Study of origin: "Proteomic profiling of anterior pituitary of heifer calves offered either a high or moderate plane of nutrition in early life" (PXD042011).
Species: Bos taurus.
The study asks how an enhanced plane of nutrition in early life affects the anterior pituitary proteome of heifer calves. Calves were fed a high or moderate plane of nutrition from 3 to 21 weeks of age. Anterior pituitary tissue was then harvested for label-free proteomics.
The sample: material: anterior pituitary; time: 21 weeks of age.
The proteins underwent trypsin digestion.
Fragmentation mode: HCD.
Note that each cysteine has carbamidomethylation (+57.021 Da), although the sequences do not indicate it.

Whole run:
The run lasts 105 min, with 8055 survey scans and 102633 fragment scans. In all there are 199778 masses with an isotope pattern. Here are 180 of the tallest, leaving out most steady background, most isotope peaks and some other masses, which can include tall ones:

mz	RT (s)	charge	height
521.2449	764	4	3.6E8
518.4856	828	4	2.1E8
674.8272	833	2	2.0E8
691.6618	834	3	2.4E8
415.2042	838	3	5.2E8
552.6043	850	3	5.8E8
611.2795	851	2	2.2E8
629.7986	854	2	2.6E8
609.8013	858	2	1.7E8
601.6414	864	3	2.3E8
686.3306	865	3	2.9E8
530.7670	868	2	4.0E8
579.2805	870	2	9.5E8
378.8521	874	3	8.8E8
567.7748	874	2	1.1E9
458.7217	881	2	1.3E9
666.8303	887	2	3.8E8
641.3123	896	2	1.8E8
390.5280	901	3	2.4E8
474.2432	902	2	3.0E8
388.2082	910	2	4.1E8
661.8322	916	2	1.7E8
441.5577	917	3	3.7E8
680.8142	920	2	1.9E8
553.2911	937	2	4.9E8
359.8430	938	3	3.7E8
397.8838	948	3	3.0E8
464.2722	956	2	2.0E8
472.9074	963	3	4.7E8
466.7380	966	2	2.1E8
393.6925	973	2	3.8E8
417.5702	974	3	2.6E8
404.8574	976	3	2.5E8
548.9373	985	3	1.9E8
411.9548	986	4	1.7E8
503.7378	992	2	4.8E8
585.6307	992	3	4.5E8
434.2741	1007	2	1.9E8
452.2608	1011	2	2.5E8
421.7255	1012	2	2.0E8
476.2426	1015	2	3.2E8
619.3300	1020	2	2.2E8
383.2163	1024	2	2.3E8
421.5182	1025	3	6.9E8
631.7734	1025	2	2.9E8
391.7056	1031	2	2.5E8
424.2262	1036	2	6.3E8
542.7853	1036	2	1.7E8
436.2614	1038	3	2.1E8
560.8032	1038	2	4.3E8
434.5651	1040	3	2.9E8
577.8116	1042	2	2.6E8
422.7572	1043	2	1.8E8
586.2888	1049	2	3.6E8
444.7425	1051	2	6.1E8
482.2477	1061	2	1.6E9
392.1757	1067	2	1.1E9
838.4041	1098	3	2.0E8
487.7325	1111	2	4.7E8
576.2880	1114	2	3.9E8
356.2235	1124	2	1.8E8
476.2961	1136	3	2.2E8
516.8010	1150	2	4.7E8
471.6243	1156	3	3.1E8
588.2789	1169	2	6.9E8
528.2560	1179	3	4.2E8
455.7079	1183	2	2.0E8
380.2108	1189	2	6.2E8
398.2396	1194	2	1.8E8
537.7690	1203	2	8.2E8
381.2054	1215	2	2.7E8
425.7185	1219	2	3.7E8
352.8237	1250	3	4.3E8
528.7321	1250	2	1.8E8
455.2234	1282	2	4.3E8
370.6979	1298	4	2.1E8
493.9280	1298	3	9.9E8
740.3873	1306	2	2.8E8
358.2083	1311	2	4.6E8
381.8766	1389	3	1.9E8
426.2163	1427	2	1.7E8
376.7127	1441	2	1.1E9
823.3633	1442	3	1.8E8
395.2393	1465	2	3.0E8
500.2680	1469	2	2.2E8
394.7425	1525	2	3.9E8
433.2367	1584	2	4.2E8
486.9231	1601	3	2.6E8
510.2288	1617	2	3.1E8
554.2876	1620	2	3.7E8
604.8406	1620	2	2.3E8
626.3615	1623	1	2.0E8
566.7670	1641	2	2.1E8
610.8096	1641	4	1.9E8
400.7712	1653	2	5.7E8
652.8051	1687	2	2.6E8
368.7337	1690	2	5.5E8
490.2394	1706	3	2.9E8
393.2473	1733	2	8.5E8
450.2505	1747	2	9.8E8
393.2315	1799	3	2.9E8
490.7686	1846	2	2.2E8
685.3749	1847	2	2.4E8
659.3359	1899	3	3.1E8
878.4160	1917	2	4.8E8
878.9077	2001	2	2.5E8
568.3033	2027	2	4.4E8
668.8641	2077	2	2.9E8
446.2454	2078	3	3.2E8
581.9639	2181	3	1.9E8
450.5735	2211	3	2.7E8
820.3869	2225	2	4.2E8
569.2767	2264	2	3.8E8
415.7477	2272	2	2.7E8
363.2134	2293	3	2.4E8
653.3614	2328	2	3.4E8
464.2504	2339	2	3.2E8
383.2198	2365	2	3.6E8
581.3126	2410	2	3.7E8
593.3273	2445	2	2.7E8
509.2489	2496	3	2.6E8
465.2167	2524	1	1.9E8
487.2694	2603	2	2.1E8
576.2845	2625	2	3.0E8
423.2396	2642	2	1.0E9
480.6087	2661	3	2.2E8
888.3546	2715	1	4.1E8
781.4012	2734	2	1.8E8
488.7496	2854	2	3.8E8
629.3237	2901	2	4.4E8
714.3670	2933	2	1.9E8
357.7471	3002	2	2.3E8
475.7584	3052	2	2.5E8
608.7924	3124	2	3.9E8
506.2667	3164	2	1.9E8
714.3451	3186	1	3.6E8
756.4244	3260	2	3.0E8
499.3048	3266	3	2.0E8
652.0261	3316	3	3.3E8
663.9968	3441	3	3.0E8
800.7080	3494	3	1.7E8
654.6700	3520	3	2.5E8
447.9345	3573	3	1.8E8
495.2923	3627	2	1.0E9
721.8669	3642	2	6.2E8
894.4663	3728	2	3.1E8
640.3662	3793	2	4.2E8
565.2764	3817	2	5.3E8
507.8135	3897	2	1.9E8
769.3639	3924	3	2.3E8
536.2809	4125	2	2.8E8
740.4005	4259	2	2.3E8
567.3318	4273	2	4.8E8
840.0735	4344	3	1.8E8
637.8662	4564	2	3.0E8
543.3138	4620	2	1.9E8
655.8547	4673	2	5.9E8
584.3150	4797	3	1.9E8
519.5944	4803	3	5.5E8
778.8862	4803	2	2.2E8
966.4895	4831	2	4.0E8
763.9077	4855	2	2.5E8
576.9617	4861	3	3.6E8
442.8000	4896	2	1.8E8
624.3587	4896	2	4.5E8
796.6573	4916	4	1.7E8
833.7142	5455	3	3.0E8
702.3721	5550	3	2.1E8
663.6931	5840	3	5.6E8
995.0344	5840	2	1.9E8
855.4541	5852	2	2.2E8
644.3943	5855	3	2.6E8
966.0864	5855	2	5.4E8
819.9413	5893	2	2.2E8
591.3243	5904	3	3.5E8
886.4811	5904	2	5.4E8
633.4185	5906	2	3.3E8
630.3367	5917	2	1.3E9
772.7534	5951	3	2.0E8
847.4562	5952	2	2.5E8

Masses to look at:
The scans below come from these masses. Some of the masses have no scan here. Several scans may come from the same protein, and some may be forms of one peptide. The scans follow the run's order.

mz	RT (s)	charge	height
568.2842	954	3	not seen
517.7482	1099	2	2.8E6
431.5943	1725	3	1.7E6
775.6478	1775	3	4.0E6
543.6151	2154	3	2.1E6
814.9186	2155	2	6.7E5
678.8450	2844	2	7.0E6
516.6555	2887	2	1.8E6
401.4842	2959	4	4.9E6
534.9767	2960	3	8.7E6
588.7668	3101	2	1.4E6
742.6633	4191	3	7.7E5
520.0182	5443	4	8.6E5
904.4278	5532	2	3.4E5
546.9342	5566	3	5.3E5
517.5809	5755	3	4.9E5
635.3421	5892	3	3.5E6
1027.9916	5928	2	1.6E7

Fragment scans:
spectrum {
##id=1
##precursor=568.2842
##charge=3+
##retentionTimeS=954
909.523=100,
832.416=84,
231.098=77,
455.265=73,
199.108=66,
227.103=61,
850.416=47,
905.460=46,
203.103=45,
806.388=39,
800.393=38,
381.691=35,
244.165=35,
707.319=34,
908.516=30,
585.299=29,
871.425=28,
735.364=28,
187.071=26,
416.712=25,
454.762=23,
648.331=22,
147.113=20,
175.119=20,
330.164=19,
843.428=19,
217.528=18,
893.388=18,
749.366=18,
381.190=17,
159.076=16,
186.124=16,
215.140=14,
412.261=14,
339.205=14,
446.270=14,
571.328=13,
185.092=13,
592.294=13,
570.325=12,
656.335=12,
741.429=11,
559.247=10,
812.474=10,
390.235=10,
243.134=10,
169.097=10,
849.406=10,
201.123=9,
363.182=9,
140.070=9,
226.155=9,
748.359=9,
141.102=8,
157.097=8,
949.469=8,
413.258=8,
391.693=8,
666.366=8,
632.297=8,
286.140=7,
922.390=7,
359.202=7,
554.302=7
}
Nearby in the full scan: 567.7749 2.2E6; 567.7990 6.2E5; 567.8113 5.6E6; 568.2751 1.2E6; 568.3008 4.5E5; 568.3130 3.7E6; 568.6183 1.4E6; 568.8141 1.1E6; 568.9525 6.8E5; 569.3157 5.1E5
Possible peptides: {"RTTPEASGAPSSDAISR": 0.99}
Ion assignments: 175.119 y1, 359.202 b3, 363.182 b7-H2O^2+, 391.693 b8-H2O^2+, 416.712 y8^2+, 446.270 y4, 585.299 b5, 648.331 y6, 656.335 b6, 735.364 y7, 800.393 b8, 832.416 y8, 843.428 a9, 871.425 b9

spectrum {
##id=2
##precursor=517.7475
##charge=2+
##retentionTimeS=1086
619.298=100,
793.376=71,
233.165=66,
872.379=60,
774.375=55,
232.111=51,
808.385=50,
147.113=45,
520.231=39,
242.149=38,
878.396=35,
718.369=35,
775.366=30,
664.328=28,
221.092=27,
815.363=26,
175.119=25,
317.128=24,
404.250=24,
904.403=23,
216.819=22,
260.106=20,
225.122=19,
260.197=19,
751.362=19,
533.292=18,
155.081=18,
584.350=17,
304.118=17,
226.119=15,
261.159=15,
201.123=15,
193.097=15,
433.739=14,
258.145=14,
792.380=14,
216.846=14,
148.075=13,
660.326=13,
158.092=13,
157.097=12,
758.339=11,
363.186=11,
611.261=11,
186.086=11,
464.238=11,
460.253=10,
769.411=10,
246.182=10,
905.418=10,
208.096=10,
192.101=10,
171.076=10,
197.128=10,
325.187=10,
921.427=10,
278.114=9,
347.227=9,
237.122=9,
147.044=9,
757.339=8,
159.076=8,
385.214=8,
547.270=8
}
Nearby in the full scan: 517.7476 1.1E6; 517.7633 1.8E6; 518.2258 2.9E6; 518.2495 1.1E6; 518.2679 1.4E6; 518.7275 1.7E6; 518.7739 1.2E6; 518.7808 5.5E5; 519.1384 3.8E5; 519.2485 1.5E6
Possible peptides: {"GVCVVNCAR": 0.99}
Ion assignments: 157.097 b2, 158.092 y1-NH3, 175.119 y1, 317.128 b3, 520.231 y4, 619.298 y5, 718.369 y6, 878.396 y7
Likely also present: YGGFM(ox)TSEK (2+, m/z 518.23): 147.113 y1, 221.092 b2, 278.114 b3, 363.186 y3, 464.238 y4, 758.339 y6, 815.363 y7, 872.379 y8

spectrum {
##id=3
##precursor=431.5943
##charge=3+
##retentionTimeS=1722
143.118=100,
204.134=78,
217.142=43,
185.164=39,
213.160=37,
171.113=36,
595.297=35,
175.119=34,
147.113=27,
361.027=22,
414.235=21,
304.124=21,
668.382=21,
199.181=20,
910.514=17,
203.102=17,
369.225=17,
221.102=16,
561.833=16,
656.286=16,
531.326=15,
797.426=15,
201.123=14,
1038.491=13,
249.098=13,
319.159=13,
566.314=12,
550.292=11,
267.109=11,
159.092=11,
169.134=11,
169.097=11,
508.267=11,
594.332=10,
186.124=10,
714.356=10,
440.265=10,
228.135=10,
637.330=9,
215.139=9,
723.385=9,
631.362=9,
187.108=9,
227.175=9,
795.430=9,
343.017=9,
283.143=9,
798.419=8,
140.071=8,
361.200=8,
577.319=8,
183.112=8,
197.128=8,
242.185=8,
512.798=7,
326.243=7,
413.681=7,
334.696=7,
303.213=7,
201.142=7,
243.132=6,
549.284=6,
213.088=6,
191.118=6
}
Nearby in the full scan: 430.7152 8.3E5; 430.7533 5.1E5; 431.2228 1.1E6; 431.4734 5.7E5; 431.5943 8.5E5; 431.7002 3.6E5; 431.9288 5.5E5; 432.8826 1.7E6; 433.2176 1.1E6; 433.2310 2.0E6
Possible peptides: {"AVVLLEHVERK": 0.99}
Ion assignments: 143.118 a2, 147.113 y1, 171.113 b2, 242.185 a3, 303.213 y2, 326.243 int VLL, 334.696 y5^2+, 531.326 y4, 561.833 y9^2+, 668.382 y5, 797.426 y6, 910.514 y7

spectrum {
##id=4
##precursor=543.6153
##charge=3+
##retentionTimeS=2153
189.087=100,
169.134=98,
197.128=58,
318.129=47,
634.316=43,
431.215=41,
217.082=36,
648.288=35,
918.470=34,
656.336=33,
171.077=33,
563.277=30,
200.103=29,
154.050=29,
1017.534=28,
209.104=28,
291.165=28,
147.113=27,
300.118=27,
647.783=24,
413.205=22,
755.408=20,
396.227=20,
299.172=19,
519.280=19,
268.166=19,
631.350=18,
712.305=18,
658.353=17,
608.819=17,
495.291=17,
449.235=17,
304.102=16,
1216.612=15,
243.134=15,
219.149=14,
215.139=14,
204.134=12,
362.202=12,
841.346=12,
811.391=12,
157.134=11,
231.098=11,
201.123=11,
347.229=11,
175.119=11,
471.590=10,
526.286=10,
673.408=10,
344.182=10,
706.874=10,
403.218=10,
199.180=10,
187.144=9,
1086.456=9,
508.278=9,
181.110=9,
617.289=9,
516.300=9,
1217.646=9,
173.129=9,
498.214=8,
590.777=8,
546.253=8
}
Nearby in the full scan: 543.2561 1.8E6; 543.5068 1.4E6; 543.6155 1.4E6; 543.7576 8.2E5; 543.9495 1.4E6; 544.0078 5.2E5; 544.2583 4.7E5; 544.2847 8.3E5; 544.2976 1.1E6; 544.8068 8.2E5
Possible peptides: {"SEPVAQVYVHGDSLK": 0.99}
Ion assignments: 147.113 y1, 189.087 a2, 217.082 b2, 268.166 int PVA, 299.172 int VAQ, 347.229 y3, 396.227 int PVAQ, 413.205 b4, 471.590 y13^3+, 495.291 int PVAQV, 519.280 y5, 608.819 y11^2+, 656.336 y6, 658.353 y12^2+, 706.874 y13^2+, 755.408 y7, 918.470 y8, 1017.534 y9

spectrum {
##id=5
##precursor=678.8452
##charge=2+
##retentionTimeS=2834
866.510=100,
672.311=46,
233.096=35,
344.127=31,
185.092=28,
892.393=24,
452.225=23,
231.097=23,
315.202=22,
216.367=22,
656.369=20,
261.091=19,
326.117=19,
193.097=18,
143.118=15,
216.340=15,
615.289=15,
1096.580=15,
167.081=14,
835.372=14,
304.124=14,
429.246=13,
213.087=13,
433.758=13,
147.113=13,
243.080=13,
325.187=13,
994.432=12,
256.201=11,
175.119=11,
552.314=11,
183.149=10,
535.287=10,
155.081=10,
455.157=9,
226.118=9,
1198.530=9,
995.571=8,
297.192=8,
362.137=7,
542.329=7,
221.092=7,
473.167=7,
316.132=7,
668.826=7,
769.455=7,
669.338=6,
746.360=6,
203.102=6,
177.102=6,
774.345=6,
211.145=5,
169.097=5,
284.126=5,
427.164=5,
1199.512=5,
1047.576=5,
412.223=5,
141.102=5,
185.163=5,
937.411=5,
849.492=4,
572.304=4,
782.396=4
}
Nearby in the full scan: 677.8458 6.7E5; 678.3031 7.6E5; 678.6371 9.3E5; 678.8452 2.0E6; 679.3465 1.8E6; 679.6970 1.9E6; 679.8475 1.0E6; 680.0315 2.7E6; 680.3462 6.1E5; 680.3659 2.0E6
Possible peptides: {"EMTEPLNLNPAK": 0.99}
Ion assignments: 147.113 y1, 233.096 a2, 243.080 b2-H2O, 261.091 b2, 297.192 y3-H2O, 315.202 y3, 325.187 int PLN, 344.127 b3-H2O, 362.137 b3, 412.223 y4-NH3, 429.246 y4, 433.758 y8^2+, 473.167 b4-H2O, 542.329 y5, 552.314 int PLNLN, 656.369 y6, 769.455 y7, 849.492 y8-NH3, 866.510 y8
Likely also present: YDNRPGAYGFGYGYGYGR (3+, m/z 678.30): 175.119 y1, 452.225 y4, 615.289 y5, 672.311 y6, 835.372 y7, 892.393 y8, 937.411 b8, 994.432 b9, 1198.530 b11

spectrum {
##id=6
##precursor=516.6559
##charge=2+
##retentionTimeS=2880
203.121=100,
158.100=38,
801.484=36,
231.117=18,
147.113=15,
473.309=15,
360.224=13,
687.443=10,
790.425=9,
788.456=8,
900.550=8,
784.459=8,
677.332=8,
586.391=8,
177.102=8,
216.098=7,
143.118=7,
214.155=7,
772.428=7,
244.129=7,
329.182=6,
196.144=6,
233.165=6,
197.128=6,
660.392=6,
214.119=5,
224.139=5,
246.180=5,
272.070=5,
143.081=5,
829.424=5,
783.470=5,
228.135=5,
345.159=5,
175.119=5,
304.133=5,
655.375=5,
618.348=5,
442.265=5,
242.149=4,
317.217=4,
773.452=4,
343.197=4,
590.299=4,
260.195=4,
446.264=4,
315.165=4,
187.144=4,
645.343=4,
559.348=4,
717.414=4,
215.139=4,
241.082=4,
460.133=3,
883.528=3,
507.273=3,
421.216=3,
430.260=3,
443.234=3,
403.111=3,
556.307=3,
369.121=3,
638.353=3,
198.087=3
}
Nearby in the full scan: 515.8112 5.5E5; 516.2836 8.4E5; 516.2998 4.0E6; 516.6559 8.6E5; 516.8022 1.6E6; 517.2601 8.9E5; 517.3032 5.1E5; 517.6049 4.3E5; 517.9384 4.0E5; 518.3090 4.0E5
Possible peptides: no reliable match
Seems to contain ions of: MVNTLLNVK (2+, m/z 516.30): 147.113 y1, 231.117 b2, 246.180 y2, 345.159 b3, 360.224 y3, 473.309 y4, 586.391 y5, 687.443 y6, 801.484 y7, 900.550 y8

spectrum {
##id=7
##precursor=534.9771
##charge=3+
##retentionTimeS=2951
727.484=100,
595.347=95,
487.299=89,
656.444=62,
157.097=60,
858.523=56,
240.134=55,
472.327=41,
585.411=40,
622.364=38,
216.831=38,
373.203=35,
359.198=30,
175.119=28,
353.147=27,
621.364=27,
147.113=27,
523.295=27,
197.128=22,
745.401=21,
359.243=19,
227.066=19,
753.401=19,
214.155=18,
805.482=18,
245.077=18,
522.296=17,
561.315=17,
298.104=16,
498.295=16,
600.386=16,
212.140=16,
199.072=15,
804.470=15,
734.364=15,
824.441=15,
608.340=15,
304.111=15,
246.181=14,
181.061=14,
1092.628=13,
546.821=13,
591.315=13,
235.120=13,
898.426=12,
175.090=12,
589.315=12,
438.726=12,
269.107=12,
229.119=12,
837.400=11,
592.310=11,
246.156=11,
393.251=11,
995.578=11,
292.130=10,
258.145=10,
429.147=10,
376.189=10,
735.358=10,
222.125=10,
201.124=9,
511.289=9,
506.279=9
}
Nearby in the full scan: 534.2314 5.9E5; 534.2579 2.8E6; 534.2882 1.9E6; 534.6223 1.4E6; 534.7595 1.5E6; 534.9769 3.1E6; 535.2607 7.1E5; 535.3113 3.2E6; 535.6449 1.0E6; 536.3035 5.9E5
Possible peptides: {"GVEKPPHMAALILAR": 0.99}
Ion assignments: 157.097 b2, 175.119 y1, 201.124 int VE-CO, 229.119 int VE, 235.120 int PH, 246.156 y2, 258.145 a3, 269.107 int HM, 359.243 y3, 373.203 b7^2+, 438.726 b8^2+, 472.327 y4, 498.295 y9^2+, 511.289 b5, 546.821 y10^2+, 585.411 y5, 591.315 b6-NH3, 595.347 y11^2+, 608.340 b6, 656.444 y6, 727.484 y7, 745.401 b7, 858.523 y8, 995.578 y9, 1092.628 y10

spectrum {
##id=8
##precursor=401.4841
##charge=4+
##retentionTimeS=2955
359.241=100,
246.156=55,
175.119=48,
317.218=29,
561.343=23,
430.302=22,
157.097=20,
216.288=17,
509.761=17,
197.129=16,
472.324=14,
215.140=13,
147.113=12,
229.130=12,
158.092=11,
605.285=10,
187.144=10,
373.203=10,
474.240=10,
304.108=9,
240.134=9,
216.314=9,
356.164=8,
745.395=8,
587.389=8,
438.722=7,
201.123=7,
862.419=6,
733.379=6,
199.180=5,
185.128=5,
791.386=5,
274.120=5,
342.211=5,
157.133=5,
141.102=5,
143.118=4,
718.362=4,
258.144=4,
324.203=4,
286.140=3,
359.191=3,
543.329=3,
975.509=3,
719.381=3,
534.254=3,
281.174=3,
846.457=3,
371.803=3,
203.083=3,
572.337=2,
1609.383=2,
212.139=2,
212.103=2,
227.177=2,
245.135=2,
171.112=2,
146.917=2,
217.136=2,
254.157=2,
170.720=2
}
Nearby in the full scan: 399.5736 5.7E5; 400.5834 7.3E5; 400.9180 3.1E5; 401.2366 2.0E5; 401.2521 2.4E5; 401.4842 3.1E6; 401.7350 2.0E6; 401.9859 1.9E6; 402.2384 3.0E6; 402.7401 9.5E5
Same neutral mass as scan 7, at another charge and at about the same time. Shared peaks include that scan's b2, b7, b7^2+, b8^2+, y1, y2, y3 and y4.
Possible peptides: {"GVEKPPHMAALILAR": 0.99}
Ion assignments: 157.097 b2, 157.133 int AL-CO, 158.092 y1-NH3, 175.119 y1, 185.128 int AL, 199.180 int LI-CO, 203.083 int MA, 227.177 int LI, 229.130 y2-NH3, 246.156 y2, 258.144 a3, 274.120 int MAA, 286.140 b3, 342.211 y3-NH3, 359.241 y3, 373.203 b7^2+, 438.722 b8^2+, 472.324 y4, 474.240 b9^2+, 509.761 b10^2+, 605.285 int PPHMAA, 745.395 b7

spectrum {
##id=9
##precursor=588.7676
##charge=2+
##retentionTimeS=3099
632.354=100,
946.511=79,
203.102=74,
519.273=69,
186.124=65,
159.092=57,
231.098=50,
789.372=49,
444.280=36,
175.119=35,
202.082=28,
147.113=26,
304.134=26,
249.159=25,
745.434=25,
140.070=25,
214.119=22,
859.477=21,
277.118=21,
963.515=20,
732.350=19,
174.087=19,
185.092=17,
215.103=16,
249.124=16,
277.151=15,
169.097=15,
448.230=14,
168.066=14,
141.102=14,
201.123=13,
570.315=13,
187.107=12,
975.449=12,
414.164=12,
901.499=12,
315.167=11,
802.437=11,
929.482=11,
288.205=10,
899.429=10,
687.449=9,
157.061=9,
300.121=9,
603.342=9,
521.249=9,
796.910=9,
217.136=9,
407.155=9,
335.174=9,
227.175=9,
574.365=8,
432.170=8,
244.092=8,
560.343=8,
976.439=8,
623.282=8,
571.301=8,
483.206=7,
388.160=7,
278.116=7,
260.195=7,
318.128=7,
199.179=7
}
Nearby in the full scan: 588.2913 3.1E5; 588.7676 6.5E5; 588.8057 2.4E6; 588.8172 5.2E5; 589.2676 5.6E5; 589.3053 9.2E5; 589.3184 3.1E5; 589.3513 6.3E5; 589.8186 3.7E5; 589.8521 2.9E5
Possible peptides: {"NSWGPNWGMK": 0.99}
Ion assignments: 147.113 y1, 159.092 immonium W, 174.087 a2, 202.082 b2, 335.174 y3, 388.160 b3, 521.249 y4, 732.350 y6, 789.372 y7, 975.449 y8

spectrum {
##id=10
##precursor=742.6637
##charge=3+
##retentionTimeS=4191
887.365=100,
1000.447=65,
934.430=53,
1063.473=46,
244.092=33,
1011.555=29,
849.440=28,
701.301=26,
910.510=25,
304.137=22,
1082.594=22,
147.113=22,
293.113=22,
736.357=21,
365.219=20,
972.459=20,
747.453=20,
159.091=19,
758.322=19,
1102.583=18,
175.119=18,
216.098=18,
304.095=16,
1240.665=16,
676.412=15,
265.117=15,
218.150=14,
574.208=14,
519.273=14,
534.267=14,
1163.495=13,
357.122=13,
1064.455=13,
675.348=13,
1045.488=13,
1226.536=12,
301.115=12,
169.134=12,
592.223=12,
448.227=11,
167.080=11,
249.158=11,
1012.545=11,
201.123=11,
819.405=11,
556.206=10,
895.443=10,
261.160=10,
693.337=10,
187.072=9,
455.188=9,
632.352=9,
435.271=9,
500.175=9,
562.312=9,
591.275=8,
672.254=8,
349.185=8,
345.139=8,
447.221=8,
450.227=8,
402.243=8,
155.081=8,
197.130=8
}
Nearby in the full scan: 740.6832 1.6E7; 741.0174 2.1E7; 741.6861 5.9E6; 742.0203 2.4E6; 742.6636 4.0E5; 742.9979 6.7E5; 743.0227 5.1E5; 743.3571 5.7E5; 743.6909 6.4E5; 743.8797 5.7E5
Possible peptides: {"RQDWDGELYEN(deam)GSFYFAK": 0.99}
Ion assignments: 147.113 y1, 159.091 immonium W, 201.123 y2-NH3, 218.150 y2, 365.219 y3, 675.348 y5, 701.301 b5, 758.322 b6, 819.405 y7, 887.365 b7, 934.430 y8, 972.459 a8, 1000.447 b8, 1063.473 y9, 1226.536 y10

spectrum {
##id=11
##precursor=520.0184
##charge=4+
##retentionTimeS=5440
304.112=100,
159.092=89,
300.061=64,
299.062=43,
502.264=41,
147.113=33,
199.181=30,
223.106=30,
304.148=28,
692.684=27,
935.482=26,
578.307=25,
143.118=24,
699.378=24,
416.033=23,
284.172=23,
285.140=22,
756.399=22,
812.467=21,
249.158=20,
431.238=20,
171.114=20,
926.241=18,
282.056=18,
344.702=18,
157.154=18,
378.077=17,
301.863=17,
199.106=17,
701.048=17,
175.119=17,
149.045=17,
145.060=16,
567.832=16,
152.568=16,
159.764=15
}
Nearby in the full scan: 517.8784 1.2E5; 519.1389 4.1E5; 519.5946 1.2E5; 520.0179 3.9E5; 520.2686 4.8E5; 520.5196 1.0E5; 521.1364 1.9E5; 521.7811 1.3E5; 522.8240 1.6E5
Possible peptides: {"SGIIRNDSIWDELFFHK": 0.90}
Ion assignments: 145.060 b2, 147.113 y1, 159.092 immonium W, 284.172 y2, 431.238 y3, 578.307 y4, 756.399 b7

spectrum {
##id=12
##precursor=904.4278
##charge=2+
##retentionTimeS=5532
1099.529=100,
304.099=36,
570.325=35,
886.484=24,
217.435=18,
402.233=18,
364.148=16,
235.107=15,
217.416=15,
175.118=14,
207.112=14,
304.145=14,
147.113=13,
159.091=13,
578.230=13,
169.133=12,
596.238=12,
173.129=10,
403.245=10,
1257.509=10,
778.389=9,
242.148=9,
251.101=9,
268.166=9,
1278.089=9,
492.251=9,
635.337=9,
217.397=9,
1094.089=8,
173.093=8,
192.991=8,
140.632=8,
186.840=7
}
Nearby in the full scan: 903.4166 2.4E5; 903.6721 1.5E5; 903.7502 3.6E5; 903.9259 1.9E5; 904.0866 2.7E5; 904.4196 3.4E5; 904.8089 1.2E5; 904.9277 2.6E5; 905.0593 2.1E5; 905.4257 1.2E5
Possible peptides: {"SFEMTIPQFQNFYR": 0.90}
Ion assignments: 175.118 y1, 207.112 a2, 235.107 b2, 364.148 b3, 578.230 b5-H2O, 596.238 b5, 1099.529 y8

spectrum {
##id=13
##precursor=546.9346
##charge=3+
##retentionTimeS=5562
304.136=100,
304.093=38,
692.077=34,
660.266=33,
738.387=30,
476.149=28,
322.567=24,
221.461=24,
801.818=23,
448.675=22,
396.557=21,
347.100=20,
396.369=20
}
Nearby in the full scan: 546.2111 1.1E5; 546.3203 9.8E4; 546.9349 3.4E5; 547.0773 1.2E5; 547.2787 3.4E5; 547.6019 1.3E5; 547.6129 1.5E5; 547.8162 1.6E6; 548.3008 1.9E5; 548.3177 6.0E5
Possible peptides: {"CGEEIALQFVDMVK": 0.90}
Ion assignments: 347.100 b3, 476.149 b4, 660.266 b6, 738.387 y6

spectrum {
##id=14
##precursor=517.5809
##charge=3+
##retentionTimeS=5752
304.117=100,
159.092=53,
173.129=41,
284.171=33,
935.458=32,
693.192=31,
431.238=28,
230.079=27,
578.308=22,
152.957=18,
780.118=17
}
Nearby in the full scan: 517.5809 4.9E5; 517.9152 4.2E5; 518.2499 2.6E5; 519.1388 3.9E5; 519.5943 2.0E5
Relative to scan 11, the neutral mass is about 526.32 Da lighter. Recurring here: that scan's y2, y3 and y4. Shifted by that mass: scan 11's b7 to 230.079 (b2 here).
Possible peptides: {"NDSIWDELFFHK": 0.90}
Ion assignments: 159.092 immonium W, 230.079 b2, 284.171 y2, 431.238 y3, 578.308 y4, 935.458 y7

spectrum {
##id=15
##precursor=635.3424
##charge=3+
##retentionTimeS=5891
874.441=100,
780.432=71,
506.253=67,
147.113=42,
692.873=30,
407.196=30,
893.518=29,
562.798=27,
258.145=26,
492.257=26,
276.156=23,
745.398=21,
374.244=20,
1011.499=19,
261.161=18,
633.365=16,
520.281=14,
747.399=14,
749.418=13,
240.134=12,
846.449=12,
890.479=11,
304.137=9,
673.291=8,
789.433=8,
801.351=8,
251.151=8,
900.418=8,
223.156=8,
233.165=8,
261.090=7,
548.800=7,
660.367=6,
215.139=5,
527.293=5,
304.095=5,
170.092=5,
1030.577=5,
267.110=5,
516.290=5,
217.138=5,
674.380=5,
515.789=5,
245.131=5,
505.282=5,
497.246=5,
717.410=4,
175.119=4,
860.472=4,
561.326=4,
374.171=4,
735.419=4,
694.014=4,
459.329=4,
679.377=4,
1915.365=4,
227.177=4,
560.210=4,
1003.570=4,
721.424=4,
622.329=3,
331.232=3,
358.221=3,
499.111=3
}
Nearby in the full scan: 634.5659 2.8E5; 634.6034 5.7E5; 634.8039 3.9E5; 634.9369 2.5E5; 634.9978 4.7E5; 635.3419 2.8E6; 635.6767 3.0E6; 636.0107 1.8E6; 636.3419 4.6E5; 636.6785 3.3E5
Possible peptides: {"GALREFAEHIFLLMEK": 0.99}
Ion assignments: 147.113 y1, 217.138 int LM-CO, 223.156 int HI-CO, 227.177 int LL, 233.165 int IF-CO, 245.131 int LM, 251.151 int HI, 258.145 y2-H2O, 261.090 int ME, 261.161 int IF, 267.110 int EH, 276.156 y2, 374.244 int IFL, 407.196 y3, 497.246 b9-H2O^2+, 505.282 int FLLM, 506.253 b9^2+, 515.789 y8^2+, 516.290 y8^2+ M+1, 520.281 y4, 527.293 b5, 562.798 b10^2+, 633.365 y5, 692.873 b12^2+, 717.410 a7, 745.398 b7, 749.418 b13^2+, 780.432 y6, 846.449 a8, 874.441 b8, 893.518 y7, 1011.499 b9, 1030.577 y8

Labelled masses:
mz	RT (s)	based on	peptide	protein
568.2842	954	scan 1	RTTPEASGAPSSDAISR	CORO1A
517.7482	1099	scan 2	GVCVVNCAR	PHGDH
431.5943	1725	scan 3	AVVLLEHVERK	ACSL6
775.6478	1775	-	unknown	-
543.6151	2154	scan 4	SEPVAQVYVHGDSLK	ACSL6
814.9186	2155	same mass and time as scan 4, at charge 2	SEPVAQVYVHGDSLK	ACSL6
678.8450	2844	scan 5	EMTEPLNLNPAK	CMAS
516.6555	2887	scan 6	unknown	-
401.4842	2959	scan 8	GVEKPPHMAALILAR	CMAS
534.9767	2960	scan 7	GVEKPPHMAALILAR	CMAS
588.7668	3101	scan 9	NSWGPNWGMK	CTSH
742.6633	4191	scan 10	RQDWDGELYEN(deam)GSFYFAK	CMAS
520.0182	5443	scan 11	SGIIRNDSIWDELFFHK	ACSL6
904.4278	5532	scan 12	SFEMTIPQFQNFYR	COMMD6
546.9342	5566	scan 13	CGEEIALQFVDMVK	PHGDH
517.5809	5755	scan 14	NDSIWDELFFHK	ACSL6
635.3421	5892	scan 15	GALREFAEHIFLLMEK	CMAS
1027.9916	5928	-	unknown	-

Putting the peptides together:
- Scans 2 and 13: 2 peptides of D-3-phosphoglycerate dehydrogenase (PHGDH, Q5EAD2). These scans cover residues 228-236 and 295-308 of its 533 residues.
- Scans 3, 4, 11 and 14: 4 peptides of Long-chain-fatty-acid--CoA ligase (ACSL6, A0A3Q1NEA4). These scans cover residues 231-241, 428-444 and 673-687 of its 790 residues.
- Scans 5, 7, 8, 10 and 15: 4 peptides of N-acylneuraminate cytidylyltransferase (CMAS, Q3SZM5). These scans cover residues 38-52, 189-200, 204-221 and 412-427 of its 434 residues.